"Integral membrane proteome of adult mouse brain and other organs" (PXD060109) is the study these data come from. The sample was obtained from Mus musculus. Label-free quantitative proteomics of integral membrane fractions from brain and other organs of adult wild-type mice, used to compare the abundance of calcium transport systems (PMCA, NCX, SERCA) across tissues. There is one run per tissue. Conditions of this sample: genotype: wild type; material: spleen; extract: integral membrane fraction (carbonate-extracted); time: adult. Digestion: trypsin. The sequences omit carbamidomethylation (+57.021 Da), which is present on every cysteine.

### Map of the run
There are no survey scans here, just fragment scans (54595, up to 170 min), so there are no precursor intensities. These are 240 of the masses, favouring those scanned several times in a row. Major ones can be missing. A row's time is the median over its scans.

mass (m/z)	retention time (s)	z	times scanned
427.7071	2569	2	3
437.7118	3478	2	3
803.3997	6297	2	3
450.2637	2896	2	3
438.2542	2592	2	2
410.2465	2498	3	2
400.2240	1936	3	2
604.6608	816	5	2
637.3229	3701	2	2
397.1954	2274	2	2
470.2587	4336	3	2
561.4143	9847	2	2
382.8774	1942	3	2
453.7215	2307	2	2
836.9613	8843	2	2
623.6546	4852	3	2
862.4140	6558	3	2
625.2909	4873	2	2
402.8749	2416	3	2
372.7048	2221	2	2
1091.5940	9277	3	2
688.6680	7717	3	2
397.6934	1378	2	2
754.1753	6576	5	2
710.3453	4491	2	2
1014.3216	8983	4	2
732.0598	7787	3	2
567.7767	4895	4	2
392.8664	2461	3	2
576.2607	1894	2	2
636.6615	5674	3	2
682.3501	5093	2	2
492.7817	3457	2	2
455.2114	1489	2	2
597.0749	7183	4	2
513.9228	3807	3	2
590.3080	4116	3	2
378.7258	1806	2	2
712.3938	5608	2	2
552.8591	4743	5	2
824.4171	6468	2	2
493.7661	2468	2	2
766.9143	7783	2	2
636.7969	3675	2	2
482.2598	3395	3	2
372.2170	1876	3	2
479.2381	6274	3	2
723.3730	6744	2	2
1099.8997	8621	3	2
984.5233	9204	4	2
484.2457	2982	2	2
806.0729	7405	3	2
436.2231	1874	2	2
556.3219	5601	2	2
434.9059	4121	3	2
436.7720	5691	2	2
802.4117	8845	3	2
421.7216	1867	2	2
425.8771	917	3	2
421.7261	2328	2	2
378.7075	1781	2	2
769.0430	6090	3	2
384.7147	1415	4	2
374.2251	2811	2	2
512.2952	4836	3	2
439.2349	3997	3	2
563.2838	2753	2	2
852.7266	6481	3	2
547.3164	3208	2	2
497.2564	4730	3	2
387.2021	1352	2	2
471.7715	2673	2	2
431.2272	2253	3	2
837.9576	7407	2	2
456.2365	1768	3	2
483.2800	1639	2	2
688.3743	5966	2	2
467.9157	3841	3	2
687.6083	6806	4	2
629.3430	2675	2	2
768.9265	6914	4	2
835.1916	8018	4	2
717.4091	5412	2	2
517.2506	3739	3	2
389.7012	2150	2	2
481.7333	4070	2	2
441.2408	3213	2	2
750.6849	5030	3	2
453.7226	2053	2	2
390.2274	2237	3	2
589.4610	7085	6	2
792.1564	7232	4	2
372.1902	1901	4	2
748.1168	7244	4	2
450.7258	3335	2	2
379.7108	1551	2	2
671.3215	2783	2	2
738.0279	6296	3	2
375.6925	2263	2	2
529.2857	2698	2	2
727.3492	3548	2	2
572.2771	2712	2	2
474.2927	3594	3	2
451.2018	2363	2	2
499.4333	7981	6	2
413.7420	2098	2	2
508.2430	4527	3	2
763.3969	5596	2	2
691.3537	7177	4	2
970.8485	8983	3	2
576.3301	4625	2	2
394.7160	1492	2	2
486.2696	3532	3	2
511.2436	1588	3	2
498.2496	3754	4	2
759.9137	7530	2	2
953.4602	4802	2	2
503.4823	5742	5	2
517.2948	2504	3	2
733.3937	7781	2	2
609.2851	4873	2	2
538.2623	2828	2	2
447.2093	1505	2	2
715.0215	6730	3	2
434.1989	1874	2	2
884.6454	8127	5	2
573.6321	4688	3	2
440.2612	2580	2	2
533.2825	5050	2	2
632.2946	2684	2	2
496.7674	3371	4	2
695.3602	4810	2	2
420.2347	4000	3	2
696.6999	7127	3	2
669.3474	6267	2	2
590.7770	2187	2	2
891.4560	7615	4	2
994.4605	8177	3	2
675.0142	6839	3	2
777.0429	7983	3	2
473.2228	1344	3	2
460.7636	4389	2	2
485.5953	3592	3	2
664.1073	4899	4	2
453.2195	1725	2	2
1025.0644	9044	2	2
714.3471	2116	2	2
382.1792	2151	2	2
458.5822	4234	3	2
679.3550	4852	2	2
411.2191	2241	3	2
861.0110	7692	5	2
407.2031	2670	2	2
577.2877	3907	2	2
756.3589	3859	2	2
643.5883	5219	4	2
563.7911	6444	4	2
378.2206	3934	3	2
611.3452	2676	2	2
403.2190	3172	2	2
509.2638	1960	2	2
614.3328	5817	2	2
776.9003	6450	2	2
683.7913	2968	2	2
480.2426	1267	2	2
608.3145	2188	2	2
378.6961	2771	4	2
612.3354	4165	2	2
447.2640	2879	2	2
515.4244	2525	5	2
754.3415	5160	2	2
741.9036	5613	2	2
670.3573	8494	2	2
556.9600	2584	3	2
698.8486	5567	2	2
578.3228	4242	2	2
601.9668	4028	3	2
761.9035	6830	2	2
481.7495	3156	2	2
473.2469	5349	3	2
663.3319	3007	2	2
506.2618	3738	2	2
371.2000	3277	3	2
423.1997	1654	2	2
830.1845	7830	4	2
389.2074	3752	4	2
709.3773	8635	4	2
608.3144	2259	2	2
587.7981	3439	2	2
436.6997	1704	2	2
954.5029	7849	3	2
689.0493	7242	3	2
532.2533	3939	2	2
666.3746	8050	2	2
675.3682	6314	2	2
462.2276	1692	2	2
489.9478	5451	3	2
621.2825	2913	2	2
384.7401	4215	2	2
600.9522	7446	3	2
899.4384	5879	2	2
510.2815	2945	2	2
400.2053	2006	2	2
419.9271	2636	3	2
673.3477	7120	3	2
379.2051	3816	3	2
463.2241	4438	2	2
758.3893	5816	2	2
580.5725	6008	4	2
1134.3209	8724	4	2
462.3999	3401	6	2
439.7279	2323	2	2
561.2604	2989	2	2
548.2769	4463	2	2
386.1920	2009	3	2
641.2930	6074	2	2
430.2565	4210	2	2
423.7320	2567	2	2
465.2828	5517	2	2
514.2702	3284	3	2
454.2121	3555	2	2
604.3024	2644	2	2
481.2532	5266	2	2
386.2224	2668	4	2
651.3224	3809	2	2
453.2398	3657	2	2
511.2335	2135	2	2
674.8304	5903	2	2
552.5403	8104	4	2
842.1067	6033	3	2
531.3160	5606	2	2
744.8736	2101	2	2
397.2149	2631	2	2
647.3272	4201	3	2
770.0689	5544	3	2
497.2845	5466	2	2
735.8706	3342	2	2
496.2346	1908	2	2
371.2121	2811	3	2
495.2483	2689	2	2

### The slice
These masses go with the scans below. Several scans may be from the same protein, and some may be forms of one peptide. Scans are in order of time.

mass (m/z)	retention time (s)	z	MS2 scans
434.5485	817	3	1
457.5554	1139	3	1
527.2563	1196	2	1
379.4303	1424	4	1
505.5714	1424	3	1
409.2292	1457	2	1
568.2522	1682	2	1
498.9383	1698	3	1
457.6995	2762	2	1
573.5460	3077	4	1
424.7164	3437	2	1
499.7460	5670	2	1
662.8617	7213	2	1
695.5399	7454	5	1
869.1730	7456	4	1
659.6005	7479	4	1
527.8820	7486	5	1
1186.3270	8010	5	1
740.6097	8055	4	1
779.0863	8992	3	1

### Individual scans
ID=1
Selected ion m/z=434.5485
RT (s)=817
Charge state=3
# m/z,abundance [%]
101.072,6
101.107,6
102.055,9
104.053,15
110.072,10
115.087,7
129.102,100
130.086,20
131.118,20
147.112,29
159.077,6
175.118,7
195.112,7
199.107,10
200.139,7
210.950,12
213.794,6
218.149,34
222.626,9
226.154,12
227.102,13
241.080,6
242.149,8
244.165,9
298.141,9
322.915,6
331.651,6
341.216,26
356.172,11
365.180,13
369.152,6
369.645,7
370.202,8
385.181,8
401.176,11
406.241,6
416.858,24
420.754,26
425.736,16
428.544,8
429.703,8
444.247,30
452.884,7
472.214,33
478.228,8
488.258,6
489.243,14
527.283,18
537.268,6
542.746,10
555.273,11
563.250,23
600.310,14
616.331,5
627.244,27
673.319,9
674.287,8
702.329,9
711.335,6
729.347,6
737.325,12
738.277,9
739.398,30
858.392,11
Ranking:
1. DREAKEEPEAK (prob. 0.99)
From: Piezo-type mechanosensitive ion channel component 1 (Piezo1, E2JF22)
Assignments: 101.107 = immonium K; 102.055 = immonium E; 129.102 = y1-H2O; 130.086 = y1-NH3; 147.112 = y1; 200.139 = y2-H2O; 218.149 = y2; 222.626 = y4²⁺; 298.141 = PEA internal; 356.172 = b6-H2O²⁺; 365.180 = b6²⁺; 401.176 = b3; 428.544 = prec-H2O³⁺; 429.703 = b7²⁺; 444.247 = y4; 472.214 = b4; 478.228 = b8²⁺; 542.746 = b9²⁺; 555.273 = y5-H2O; 600.310 = b5; 702.329 = y6; 711.335 = b6-H2O; 729.347 = b6; 858.392 = b7

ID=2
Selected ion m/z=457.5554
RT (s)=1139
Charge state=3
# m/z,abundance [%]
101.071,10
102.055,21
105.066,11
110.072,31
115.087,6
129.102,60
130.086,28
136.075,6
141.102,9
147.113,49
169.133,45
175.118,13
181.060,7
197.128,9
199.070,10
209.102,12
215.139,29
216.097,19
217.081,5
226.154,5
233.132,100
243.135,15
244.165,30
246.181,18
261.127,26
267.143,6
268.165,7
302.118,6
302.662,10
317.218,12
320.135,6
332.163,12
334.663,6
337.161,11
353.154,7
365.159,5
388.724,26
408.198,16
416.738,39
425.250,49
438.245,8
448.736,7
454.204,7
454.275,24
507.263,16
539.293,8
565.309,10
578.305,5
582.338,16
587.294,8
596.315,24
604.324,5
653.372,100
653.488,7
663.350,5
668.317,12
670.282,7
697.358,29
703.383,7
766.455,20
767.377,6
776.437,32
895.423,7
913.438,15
Ranking:
1. LESQSETGTGHPK (prob. 0.99)
From: Piezo-type mechanosensitive ion channel component 1 (Piezo1, E2JF22)
Assignments: 101.071 = immonium Q; 102.055 = immonium E; 110.072 = immonium H; 129.102 = y1-H2O; 130.086 = y1-NH3; 147.113 = y1; 215.139 = a2; 216.097 = GTG internal; 226.154 = y2-H2O; 243.135 = b2; 244.165 = y2; 353.154 = GTGH internal; 438.245 = y4; 539.293 = y5; 578.305 = y6-H2O; 596.315 = y6; 697.358 = y7; 895.423 = y9-H2O; 913.438 = y9
Looks chimeric with: M[Oxidation]LAQHAVK (2+, m/z 457.25): 246.181 = y2; 261.127 = b2; 317.218 = y3; 332.163 = b3; 454.275 = y4; 582.338 = y5; 653.372 = y6; 668.317 = b6; 766.455 = y7

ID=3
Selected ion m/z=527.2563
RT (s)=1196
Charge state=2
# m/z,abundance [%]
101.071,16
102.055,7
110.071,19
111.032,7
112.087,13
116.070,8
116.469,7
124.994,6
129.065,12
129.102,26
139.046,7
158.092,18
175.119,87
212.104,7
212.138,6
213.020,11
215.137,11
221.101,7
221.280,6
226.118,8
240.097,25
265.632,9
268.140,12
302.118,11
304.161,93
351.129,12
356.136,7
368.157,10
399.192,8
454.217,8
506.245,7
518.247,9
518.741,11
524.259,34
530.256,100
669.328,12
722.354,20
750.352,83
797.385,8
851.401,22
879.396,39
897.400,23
Ranking:
1. [Gln->pyro-Glu]-QQQRPEER (prob. 0.99)
From: Leukocyte-associated immunoglobulin-like receptor 1 (Lair1, Q8BG84)
Assignments: 101.071 = immonium Q; 102.055 = immonium E; 112.087 = immonium R-NH3; 158.092 = y1-NH3; 175.119 = y1; 212.104 = a2; 240.097 = b2; 265.632 = y4²⁺; 304.161 = y2; 351.129 = b3-NH3; 368.157 = b3; 506.245 = b4-H2O; 518.247 = prec-H2O²⁺; 518.741 = prec-NH3²⁺; 524.259 = b4; 530.256 = y4; 669.328 = y5-NH3; 722.354 = a6; 750.352 = b6; 797.385 = y6-NH3; 851.401 = a7; 879.396 = b7

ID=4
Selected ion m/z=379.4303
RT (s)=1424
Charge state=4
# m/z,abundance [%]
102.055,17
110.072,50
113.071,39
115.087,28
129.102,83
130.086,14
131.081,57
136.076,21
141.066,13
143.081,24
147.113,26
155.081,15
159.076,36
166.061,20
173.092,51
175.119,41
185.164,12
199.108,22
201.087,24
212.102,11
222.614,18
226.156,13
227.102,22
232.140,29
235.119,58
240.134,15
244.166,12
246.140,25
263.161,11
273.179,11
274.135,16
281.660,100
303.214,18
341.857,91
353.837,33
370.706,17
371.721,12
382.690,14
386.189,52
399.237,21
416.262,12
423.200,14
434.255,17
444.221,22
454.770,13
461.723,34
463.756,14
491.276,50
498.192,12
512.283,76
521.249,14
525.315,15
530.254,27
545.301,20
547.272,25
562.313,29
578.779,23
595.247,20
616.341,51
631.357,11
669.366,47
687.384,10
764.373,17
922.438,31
Ranking:
1. GTAEPHSASDAGMKR (prob. 0.99)
From: Lysophosphatidylserine lipase ABHD12 (Abhd12, Q99LR1)
Assignments: 102.055 = immonium E; 110.072 = immonium H; 131.081 = a2; 141.066 = b2-H2O; 159.076 = b2; 175.119 = y1; 212.102 = b3-H2O; 246.140 = y4²⁺; 281.660 = y5²⁺; 303.214 = y2; 353.837 = y10³⁺; 382.690 = y7²⁺; 386.189 = y11³⁺; 434.255 = y3; 461.723 = y9²⁺; 491.276 = y4; 521.249 = y10-H2O²⁺; 530.254 = y10²⁺; 562.313 = y5; 578.779 = y11²⁺; 595.247 = PHSASD internal; 764.373 = y7; 922.438 = y9

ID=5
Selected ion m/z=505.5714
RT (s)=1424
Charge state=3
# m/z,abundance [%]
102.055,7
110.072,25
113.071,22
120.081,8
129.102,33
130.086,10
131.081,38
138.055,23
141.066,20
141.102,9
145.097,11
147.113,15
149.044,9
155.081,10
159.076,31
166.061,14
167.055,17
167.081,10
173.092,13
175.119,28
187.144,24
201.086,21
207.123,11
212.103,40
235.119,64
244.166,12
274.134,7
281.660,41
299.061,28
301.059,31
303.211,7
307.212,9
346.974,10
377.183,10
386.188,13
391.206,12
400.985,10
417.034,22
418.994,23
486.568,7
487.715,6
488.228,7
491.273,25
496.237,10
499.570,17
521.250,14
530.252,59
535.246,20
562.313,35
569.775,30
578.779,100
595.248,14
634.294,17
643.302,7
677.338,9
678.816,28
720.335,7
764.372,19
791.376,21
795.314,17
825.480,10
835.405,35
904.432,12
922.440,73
The same neutral mass as scan 4, at another charge and at about the same time. Shared peaks include scan 4's y2, y4, y5, y5²⁺, y7, y9, y10²⁺ and y11²⁺.
Ranking:
1. GTAEPHSASDAGMKR (prob. 0.99)
From: Lysophosphatidylserine lipase ABHD12 (Abhd12, Q99LR1)
Assignments: 102.055 = immonium E; 110.072 = immonium H; 131.081 = a2; 141.066 = b2-H2O; 145.097 = TA-CO internal; 155.081 = TA-H2O internal; 159.076 = b2; 173.092 = TA internal; 175.119 = y1; 201.086 = AE internal; 207.123 = PH-CO internal; 212.103 = b3-H2O; 235.119 = PH internal; 281.660 = y5²⁺; 303.211 = y2; 486.568 = y14³⁺; 491.273 = y4; 499.570 = prec-H2O³⁺; 521.250 = y10-H2O²⁺; 530.252 = y10²⁺; 562.313 = y5; 569.775 = y11-H2O²⁺; 578.779 = y11²⁺; 595.248 = PHSASD internal; 634.294 = y12-H2O²⁺; 643.302 = y12²⁺; 677.338 = y6; 678.816 = y13²⁺; 720.335 = y14-H2O²⁺; 764.372 = y7; 835.405 = y8; 904.432 = y9-H2O; 922.440 = y9

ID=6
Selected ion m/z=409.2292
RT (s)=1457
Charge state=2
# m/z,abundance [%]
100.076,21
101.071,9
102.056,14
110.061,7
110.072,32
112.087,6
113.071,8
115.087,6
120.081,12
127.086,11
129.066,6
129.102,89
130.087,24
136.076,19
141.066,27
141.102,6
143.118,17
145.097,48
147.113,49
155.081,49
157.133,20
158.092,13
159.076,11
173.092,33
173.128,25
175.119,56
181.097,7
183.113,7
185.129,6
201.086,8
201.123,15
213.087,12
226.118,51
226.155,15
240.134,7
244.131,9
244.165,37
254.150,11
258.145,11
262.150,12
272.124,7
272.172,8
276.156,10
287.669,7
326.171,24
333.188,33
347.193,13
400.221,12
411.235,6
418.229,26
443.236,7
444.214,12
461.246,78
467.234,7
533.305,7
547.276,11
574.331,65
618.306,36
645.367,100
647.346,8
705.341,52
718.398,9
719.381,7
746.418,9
Ranking:
1. ATALQASR (prob. 0.99)
From: Piezo-type mechanosensitive ion channel component 1 (Piezo1, E2JF22)
Assignments: 101.071 = immonium Q; 112.087 = immonium R-NH3; 141.066 = AS-H2O internal; 145.097 = a2; 155.081 = b2-H2O; 157.133 = AL-CO internal; 158.092 = y1-NH3; 159.076 = AS internal; 173.092 = b2; 175.119 = y1; 185.129 = AL internal; 226.118 = b3-H2O; 244.131 = b3; 262.150 = y2; 287.669 = y5²⁺; 333.188 = y3; 400.221 = prec-H2O²⁺; 443.236 = y4-H2O; 461.246 = y4; 574.331 = y5; 645.367 = y6; 746.418 = y7

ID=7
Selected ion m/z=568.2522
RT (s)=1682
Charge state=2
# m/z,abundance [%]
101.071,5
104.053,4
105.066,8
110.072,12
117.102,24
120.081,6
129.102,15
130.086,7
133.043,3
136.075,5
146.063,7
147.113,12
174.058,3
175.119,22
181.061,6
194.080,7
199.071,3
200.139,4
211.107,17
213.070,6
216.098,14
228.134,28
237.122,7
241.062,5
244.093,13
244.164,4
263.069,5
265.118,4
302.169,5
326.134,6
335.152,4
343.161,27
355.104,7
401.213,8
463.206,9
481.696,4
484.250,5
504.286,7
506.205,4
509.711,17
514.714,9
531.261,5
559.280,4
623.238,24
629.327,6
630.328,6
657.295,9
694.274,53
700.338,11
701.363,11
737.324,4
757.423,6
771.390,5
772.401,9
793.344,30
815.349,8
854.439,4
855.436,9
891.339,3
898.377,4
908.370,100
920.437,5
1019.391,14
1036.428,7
Ranking:
1. VQDVACQCR (prob. 0.99)
From: Stabilin-1 (Stab1, Q8R4Y4)
Assignments: 101.071 = immonium Q; 133.043 = immonium C(cam); 175.119 = y1; 200.139 = a2; 211.107 = b2-NH3; 216.098 = QD-CO internal; 228.134 = b2; 244.093 = QD internal; 326.134 = b3-NH3; 335.152 = y2; 343.161 = b3; 463.206 = y3; 509.711 = y8-H2O²⁺; 623.238 = y4; 694.274 = y5; 793.344 = y6; 891.339 = y7-NH3; 908.370 = y7; 1036.428 = y8

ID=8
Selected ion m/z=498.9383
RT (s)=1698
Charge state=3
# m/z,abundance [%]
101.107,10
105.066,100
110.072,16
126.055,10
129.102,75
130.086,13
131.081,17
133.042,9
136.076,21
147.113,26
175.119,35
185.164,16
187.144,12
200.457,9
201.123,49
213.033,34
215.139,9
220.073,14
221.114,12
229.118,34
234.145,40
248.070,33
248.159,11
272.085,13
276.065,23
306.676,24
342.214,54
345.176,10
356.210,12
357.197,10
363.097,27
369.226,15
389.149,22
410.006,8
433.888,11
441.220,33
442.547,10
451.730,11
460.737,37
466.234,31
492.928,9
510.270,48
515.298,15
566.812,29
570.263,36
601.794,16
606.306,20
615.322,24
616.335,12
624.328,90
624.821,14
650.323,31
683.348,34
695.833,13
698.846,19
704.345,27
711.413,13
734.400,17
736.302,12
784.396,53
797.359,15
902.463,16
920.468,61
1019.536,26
Ranking:
1. KRTEPVTLEHER (prob. 0.99)
From: Lysophosphatidylserine lipase ABHD12 (Abhd12, Q99LR1)
Assignments: 101.107 = a1; 110.072 = immonium H; 175.119 = y1; 221.114 = y3²⁺; 306.676 = b5²⁺; 356.210 = b6²⁺; 369.226 = b3-NH3; 441.220 = y3; 492.928 = prec-H2O³⁺; 515.298 = b4; 570.263 = y4; 683.348 = y5; 711.413 = b6; 784.396 = y6
Looks chimeric with: SCDLVGEKDKESK (3+, m/z 498.91): 147.113 = y1; 234.145 = y2; 248.070 = b2; 363.097 = b3; 606.306 = y5; 734.400 = y6; 920.468 = y8; 1019.536 = y9

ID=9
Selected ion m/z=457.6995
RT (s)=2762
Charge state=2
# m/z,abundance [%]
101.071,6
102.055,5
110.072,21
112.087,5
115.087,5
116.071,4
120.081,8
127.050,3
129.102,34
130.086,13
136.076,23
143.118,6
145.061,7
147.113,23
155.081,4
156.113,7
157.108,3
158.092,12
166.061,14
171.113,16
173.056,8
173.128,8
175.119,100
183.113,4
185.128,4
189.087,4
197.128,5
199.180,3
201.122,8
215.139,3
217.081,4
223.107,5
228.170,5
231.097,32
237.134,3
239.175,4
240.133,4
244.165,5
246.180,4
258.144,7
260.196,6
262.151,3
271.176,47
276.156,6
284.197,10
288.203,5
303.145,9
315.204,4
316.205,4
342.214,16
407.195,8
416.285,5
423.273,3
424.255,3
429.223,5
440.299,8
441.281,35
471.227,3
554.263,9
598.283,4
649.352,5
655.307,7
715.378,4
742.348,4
Ranking:
1. DGSTFMEK (prob. 0.99)
From: Leukocyte-associated immunoglobulin-like receptor 1 (Lair1, Q8BG84)
Assignments: 102.055 = immonium E; 120.081 = immonium F; 129.102 = y1-H2O; 130.086 = y1-NH3; 145.061 = a2; 147.113 = y1; 173.056 = b2; 258.144 = y2-H2O; 276.156 = y2; 407.195 = y3; 554.263 = y4; 655.307 = y5; 742.348 = y6

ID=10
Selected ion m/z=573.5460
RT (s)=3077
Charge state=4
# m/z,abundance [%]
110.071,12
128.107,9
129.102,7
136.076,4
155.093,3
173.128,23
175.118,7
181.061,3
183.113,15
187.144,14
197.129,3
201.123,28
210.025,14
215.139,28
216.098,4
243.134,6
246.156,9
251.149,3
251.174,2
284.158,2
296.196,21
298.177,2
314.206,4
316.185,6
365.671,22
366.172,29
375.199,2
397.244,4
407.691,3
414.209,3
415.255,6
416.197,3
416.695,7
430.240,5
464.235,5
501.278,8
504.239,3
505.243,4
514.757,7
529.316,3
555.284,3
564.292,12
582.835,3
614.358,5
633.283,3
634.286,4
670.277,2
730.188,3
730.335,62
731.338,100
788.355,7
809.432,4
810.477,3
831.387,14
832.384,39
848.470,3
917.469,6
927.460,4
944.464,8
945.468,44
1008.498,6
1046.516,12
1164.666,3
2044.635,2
Ranking:
1. LESQSETGTGHPKEPVLAGTPR (prob. 0.90)
From: Piezo-type mechanosensitive ion channel component 1 (Piezo1, E2JF22)
Assignments: 110.071 = immonium H; 175.118 = y1; 215.139 = a2; 243.134 = b2; 430.240 = y4; 501.278 = y5; 582.835 = y11²⁺; 614.358 = y6; 809.432 = y16²⁺; 810.477 = y8; 917.469 = y18²⁺; 1164.666 = y11

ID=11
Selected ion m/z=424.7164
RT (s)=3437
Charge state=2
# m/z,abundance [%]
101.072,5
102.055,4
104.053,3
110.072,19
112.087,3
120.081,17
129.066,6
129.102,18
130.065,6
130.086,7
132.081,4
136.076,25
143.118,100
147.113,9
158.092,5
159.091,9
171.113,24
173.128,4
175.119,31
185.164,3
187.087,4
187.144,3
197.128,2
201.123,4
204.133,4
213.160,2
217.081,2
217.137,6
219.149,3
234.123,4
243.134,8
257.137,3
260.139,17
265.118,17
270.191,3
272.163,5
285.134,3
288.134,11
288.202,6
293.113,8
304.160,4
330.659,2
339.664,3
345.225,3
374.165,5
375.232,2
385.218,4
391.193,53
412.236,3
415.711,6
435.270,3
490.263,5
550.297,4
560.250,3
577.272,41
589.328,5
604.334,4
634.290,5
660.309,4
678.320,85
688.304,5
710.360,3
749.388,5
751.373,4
Ranking:
1. GITWSER (prob. 0.99)
From: Leukocyte-associated immunoglobulin-like receptor 1 (Lair1, Q8BG84)
Assignments: 102.055 = immonium E; 112.087 = immonium R-NH3; 143.118 = a2; 158.092 = y1-NH3; 159.091 = immonium W; 171.113 = b2; 175.119 = y1; 217.081 = SE internal; 260.139 = TW-CO internal; 272.163 = b3; 288.134 = TW internal; 304.160 = y2; 330.659 = y5-H2O²⁺; 339.664 = y5²⁺; 374.165 = y3-NH3; 391.193 = y3; 415.711 = prec-H2O²⁺; 560.250 = y4-NH3; 577.272 = y4; 660.309 = y5-H2O; 678.320 = y5

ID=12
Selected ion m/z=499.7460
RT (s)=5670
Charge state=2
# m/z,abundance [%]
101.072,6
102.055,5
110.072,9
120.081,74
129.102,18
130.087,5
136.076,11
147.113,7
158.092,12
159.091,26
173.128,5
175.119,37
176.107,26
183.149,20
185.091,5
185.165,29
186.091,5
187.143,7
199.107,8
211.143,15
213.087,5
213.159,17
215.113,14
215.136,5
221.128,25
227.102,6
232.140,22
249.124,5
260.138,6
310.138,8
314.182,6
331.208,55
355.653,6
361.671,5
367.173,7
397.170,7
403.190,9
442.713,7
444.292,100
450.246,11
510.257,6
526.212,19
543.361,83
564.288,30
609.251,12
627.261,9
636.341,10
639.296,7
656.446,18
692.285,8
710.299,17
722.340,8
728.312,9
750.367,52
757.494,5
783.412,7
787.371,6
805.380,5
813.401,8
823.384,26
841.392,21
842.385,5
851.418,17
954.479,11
Ranking:
1. FTWNFQR (prob. 0.99)
From: Piezo-type mechanosensitive ion channel component 1 (Piezo1, E2JF22)
Assignments: 101.072 = immonium Q; 120.081 = immonium F; 158.092 = y1-NH3; 159.091 = immonium W; 175.119 = y1; 221.128 = a2; 249.124 = b2; 367.173 = y5-NH3²⁺; 450.246 = y3; 564.288 = y4; 750.367 = y5; 851.418 = y6
Looks chimeric with: IPPDSETTLVLVGR (3+, m/z 499.62): 211.143 = b2; 232.140 = y2; 331.208 = y3; 444.292 = y4; 510.257 = b5; 543.361 = y5; 639.296 = b6; 656.446 = y6; 757.494 = y7; 841.392 = b8; 954.479 = b9

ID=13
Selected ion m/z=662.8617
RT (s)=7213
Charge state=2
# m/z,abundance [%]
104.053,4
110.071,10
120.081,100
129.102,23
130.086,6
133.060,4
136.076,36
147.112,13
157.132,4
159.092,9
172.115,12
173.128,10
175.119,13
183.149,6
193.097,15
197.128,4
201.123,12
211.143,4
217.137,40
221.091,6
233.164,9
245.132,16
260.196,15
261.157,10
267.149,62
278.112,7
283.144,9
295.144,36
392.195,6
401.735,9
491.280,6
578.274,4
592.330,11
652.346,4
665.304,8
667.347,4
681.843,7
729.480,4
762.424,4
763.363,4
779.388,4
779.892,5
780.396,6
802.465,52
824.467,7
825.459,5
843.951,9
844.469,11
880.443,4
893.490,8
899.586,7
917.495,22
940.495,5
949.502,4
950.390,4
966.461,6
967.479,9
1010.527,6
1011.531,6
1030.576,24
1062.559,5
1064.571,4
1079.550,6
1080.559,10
Ranking:
1. FFLDPITSSGIK (prob. 0.99)
From: Lysophosphatidylserine lipase ABHD12 (Abhd12, Q99LR1)
Assignments: 120.081 = immonium F; 129.102 = y1-H2O; 130.086 = y1-NH3; 147.112 = y1; 183.149 = PI-CO internal; 211.143 = PI internal; 233.164 = FL-CO internal; 260.196 = y2; 261.157 = FL internal; 267.149 = a2; 295.144 = b2; 401.735 = y8²⁺; 491.280 = y5; 592.330 = y6; 802.465 = y8; 917.495 = y9; 1030.576 = y10

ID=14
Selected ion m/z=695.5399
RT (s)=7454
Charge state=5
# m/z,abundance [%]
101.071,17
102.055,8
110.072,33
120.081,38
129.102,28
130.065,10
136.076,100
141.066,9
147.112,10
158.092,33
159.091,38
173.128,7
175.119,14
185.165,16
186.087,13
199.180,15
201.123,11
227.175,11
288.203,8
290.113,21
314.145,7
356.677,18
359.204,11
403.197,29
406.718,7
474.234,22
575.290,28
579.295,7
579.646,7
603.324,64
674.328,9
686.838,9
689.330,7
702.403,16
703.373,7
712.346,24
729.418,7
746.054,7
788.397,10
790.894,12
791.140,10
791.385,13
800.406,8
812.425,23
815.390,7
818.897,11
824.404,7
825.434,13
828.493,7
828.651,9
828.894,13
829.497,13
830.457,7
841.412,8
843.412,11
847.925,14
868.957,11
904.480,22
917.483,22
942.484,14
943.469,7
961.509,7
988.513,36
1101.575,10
Ranking:
1. NAQGKDQM[Oxidation]WYEDALASNHAIILYLHGNAGTR (prob. 0.90)
From: Lysophosphatidylserine lipase ABHD12 (Abhd12, Q99LR1)
Assignments: 101.071 = immonium Q; 102.055 = immonium E; 110.072 = immonium H; 136.076 = immonium Y; 158.092 = a2; 159.091 = immonium W; 175.119 = y1; 186.087 = b2; 199.180 = II-CO internal; 227.175 = II internal; 314.145 = b3; 356.677 = y7²⁺; 575.290 = y6; 579.646 = y16³⁺; 603.324 = y17³⁺; 712.346 = y7; 746.054 = y21³⁺; 800.406 = y22³⁺; 825.434 = y8; 868.957 = y16²⁺; 904.480 = y17²⁺; 1101.575 = y10

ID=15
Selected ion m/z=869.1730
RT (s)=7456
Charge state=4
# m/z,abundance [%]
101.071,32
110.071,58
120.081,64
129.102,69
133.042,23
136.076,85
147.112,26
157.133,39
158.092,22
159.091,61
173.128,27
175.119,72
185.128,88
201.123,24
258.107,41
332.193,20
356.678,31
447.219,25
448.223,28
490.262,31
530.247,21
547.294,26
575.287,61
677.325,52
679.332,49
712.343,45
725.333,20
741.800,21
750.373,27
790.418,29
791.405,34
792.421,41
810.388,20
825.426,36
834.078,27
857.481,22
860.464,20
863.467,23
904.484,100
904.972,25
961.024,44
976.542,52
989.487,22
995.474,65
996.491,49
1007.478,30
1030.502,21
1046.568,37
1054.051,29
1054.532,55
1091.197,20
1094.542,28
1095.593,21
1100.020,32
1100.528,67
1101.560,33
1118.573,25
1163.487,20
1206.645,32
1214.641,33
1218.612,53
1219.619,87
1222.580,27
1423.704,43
Same neutral mass as scan 14, in a different charge state and at about the same time. The peaks in common include that scan's y1, y6, y7, y7²⁺, y8, y10 and y17²⁺.
Ranking:
1. NAQGKDQM[Oxidation]WYEDALASNHAIILYLHGNAGTR (prob. 0.90)
From: Lysophosphatidylserine lipase ABHD12 (Abhd12, Q99LR1)
Assignments: 101.071 = immonium Q; 110.071 = immonium H; 136.076 = immonium Y; 158.092 = a2; 159.091 = immonium W; 175.119 = y1; 356.678 = y7²⁺; 575.287 = y6; 712.343 = y7; 725.333 = b7-NH3; 741.800 = b12²⁺; 825.426 = y8; 860.464 = y16-NH3²⁺; 904.484 = y17²⁺; 961.024 = y18²⁺; 1054.051 = y20²⁺; 1100.528 = b30³⁺; 1101.560 = y10; 1118.573 = y21²⁺; 1214.641 = y11

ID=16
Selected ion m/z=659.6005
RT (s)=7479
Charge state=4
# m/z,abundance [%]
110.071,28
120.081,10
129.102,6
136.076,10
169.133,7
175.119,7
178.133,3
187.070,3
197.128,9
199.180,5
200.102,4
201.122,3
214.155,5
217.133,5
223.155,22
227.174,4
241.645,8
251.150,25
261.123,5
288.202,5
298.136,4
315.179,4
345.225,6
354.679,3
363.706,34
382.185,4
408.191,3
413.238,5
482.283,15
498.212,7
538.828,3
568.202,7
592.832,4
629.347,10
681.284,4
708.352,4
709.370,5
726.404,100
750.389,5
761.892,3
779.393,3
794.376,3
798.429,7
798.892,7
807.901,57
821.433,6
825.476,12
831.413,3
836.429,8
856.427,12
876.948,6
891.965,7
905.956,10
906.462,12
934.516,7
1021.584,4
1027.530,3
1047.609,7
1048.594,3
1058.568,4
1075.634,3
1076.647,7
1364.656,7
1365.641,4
Ranking:
1. HISCPLLILHAEDDPVVPFHLGR (prob. 0.99)
From: Lysophosphatidylserine lipase ABHD12 (Abhd12, Q99LR1)
Assignments: 110.071 = immonium H; 120.081 = immonium F; 169.133 = PV-CO internal; 175.119 = y1; 197.128 = PV internal; 199.180 = LL-CO internal; 201.122 = IS internal; 223.155 = a2; 227.174 = LL internal; 241.645 = y4²⁺; 251.150 = b2; 298.136 = b5²⁺; 315.179 = y5²⁺; 345.225 = y3; 354.679 = b6²⁺; 363.706 = y6²⁺; 382.185 = PFH internal; 413.238 = y7²⁺; 482.283 = y4; 498.212 = b4; 592.832 = b10²⁺; 629.347 = y5; 708.352 = b6; 709.370 = y6-NH3; 726.404 = y6; 750.389 = b13²⁺; 798.892 = b14-H2O²⁺; 807.901 = b14²⁺; 821.433 = b7; 825.476 = y7; 856.427 = b15²⁺; 905.956 = b16²⁺; 906.462 = b16²⁺+i; 934.516 = b8; 1021.584 = y9; 1047.609 = b9

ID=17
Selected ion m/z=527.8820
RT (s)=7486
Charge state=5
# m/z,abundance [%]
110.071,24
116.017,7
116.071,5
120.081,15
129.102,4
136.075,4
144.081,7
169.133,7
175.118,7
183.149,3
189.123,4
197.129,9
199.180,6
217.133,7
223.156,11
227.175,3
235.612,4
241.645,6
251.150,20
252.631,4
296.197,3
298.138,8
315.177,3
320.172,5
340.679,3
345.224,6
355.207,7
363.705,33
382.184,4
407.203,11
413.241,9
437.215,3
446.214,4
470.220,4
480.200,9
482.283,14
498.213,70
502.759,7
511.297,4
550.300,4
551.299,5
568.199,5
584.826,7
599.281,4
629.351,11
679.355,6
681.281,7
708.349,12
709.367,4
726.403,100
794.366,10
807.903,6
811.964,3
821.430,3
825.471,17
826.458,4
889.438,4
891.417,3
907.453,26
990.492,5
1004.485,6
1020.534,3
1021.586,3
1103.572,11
Same neutral mass as scan 16, in a different charge state and at about the same time. Recurring here: that scan's y4²⁺, y5, y5²⁺, y6, y6²⁺, y7, y7²⁺ and y9.
Ranking:
1. HISCPLLILHAEDDPVVPFHLGR (prob. 0.99)
From: Lysophosphatidylserine lipase ABHD12 (Abhd12, Q99LR1)
Assignments: 110.071 = immonium H; 120.081 = immonium F; 169.133 = PV-CO internal; 175.118 = y1; 197.129 = PV internal; 199.180 = LL-CO internal; 223.156 = a2; 227.175 = LL internal; 241.645 = y4²⁺; 251.150 = b2; 296.197 = PVV internal; 298.138 = b5²⁺; 315.177 = y5²⁺; 320.172 = b3-H2O; 345.224 = y3; 363.705 = y6²⁺; 382.184 = PFH internal; 413.241 = y7²⁺; 470.220 = a4; 480.200 = b4-H2O; 482.283 = y4; 498.213 = b4; 511.297 = y9²⁺; 629.351 = y5; 708.349 = b6; 726.403 = y6; 807.903 = b14²⁺; 821.430 = b7; 825.471 = y7; 1021.586 = y9

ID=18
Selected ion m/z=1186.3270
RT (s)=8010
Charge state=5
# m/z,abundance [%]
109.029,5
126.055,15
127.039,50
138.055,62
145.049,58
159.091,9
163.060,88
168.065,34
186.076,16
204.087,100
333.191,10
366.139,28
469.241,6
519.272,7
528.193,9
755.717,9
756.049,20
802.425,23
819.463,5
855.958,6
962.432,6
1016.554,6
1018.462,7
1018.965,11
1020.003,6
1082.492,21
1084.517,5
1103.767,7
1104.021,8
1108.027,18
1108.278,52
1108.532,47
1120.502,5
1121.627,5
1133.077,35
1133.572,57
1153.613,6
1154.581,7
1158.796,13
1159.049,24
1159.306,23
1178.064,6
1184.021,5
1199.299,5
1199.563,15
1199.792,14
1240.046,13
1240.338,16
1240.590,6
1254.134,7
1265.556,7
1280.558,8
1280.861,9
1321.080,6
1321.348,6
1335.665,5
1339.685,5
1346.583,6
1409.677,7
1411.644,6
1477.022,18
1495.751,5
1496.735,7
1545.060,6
Ranking: unassigned

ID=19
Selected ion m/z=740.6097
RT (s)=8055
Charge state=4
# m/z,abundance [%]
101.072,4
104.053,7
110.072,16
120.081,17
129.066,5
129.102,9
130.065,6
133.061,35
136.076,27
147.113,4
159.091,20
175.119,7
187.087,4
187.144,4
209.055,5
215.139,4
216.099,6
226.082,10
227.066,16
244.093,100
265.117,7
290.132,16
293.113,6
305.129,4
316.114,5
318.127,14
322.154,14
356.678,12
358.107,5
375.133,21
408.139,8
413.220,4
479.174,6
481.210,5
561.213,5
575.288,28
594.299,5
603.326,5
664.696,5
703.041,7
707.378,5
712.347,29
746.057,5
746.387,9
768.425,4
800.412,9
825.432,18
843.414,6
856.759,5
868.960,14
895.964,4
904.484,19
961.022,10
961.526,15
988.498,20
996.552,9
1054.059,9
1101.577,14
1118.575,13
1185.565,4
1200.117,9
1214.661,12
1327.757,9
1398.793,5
Relative to scan 15, this peptide measures about 514.25 Da lighter. The peaks in common include scan 15's y7²⁺, y8, y10, y11, y17²⁺, y18²⁺, y20²⁺ and y21²⁺.
Ranking:
1. DQMWYEDALASNHAIILYLHGNAGTR (prob. 0.99)
From: Lysophosphatidylserine lipase ABHD12 (Abhd12, Q99LR1)
Assignments: 101.072 = immonium Q; 104.053 = immonium M; 110.072 = immonium H; 129.066 = AG internal; 136.076 = immonium Y; 159.091 = immonium W; 175.119 = y1; 216.099 = a2; 226.082 = b2-H2O; 227.066 = b2-NH3; 244.093 = b2; 265.117 = YE-CO internal; 290.132 = MW-CO internal; 293.113 = YE internal; 316.114 = EDA internal; 318.127 = MW internal; 356.678 = y7²⁺; 358.107 = b3-NH3; 375.133 = b3; 408.139 = YED internal; 413.220 = y8²⁺; 479.174 = YEDA internal; 561.213 = b4; 575.288 = y6; 603.326 = y17³⁺; 664.696 = y19³⁺; 703.041 = y20³⁺; 712.347 = y7; 746.057 = y21³⁺; 746.387 = y21³⁺+i; 768.425 = y14²⁺; 800.412 = y22³⁺; 825.432 = y8; 868.960 = y16²⁺; 895.964 = y17-NH3²⁺; 904.484 = y17²⁺; 961.022 = y18²⁺; 961.526 = y18²⁺+i; 988.498 = y9; 996.552 = y19²⁺; 1054.059 = y20²⁺; 1101.577 = y10; 1118.575 = y21²⁺; 1200.117 = y22²⁺; 1214.661 = y11; 1327.757 = y12; 1398.793 = y13

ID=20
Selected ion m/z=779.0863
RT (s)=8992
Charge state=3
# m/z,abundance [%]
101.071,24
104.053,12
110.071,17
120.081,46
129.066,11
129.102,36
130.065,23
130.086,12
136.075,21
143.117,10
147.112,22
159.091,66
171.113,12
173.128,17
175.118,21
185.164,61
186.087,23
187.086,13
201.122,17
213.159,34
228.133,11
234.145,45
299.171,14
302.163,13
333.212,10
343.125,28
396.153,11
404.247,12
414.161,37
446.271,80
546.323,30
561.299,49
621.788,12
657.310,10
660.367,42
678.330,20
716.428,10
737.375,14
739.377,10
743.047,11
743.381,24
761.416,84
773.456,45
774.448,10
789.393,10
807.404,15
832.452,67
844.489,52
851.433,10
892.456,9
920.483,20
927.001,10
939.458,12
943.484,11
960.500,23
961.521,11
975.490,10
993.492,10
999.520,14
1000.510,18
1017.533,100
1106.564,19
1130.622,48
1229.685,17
Ranking:
1. VLSTMQFLWVLGQATVDGLTR (prob. 0.99)
From: Piezo-type mechanosensitive ion channel component 1 (Piezo1, E2JF22)
Assignments: 101.071 = immonium Q; 104.053 = immonium M; 120.081 = immonium F; 143.117 = LG-CO internal; 159.091 = immonium W; 171.113 = LG internal; 173.128 = LS-CO internal; 175.118 = y1; 185.164 = a2; 186.087 = GQ internal; 201.122 = LS internal; 213.159 = b2; 299.171 = LGQ internal; 446.271 = y4; 561.299 = y5; 660.367 = y6; 761.416 = y7; 789.393 = b7-H2O; 807.404 = b7; 832.452 = y8; 920.483 = b8; 943.484 = y9-NH3; 960.500 = y9; 999.520 = y10-H2O; 1000.510 = y10-NH3; 1017.533 = y10; 1106.564 = b9; 1130.622 = y11; 1229.685 = y12

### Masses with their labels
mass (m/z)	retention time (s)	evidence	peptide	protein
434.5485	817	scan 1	DREAKEEPEAK	Piezo1
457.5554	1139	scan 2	LESQSETGTGHPK	Piezo1
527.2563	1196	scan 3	[Gln->pyro-Glu]-QQQRPEER	Lair1
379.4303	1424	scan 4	GTAEPHSASDAGMKR	Abhd12
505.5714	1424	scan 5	GTAEPHSASDAGMKR	Abhd12
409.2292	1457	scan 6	ATALQASR	Piezo1
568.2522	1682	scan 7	VQDVACQCR	Stab1
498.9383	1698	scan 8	KRTEPVTLEHER	Abhd12
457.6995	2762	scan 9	DGSTFMEK	Lair1
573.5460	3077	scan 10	LESQSETGTGHPKEPVLAGTPR	Piezo1
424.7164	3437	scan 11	GITWSER	Lair1
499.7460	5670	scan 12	FTWNFQR	Piezo1
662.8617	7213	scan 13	FFLDPITSSGIK	Abhd12
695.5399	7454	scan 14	NAQGKDQM[Oxidation]WYEDALASNHAIILYLHGNAGTR	Abhd12
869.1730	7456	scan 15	NAQGKDQM[Oxidation]WYEDALASNHAIILYLHGNAGTR	Abhd12
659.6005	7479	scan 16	HISCPLLILHAEDDPVVPFHLGR	Abhd12
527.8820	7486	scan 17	HISCPLLILHAEDDPVVPFHLGR	Abhd12
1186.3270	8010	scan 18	unassigned	-
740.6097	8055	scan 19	DQMWYEDALASNHAIILYLHGNAGTR	Abhd12
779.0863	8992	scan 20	VLSTMQFLWVLGQATVDGLTR	Piezo1

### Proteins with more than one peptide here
- Scans 1, 2, 6, 10, 12 and 20: 6 peptides of Piezo-type mechanosensitive ion channel component 1 (Piezo1, E2JF22). These scans cover residues 1311-1318, 1498-1518, 1824-1856 and 2319-2325 of its 2547 residues.
- Scans 3, 9 and 11: 3 peptides of Leukocyte-associated immunoglobulin-like receptor 1 (Lair1, Q8BG84). These scans cover residues 66-73, 104-110 and 180-187 of its 263 residues.
- Scans 4, 5, 8, 13, 14, 15, 16, 17 and 19: 6 peptides of Lysophosphatidylserine lipase ABHD12 (Abhd12, Q99LR1). These scans cover residues 3-14, 46-60, 151-181, 300-311 and 320-342 of its 398 residues.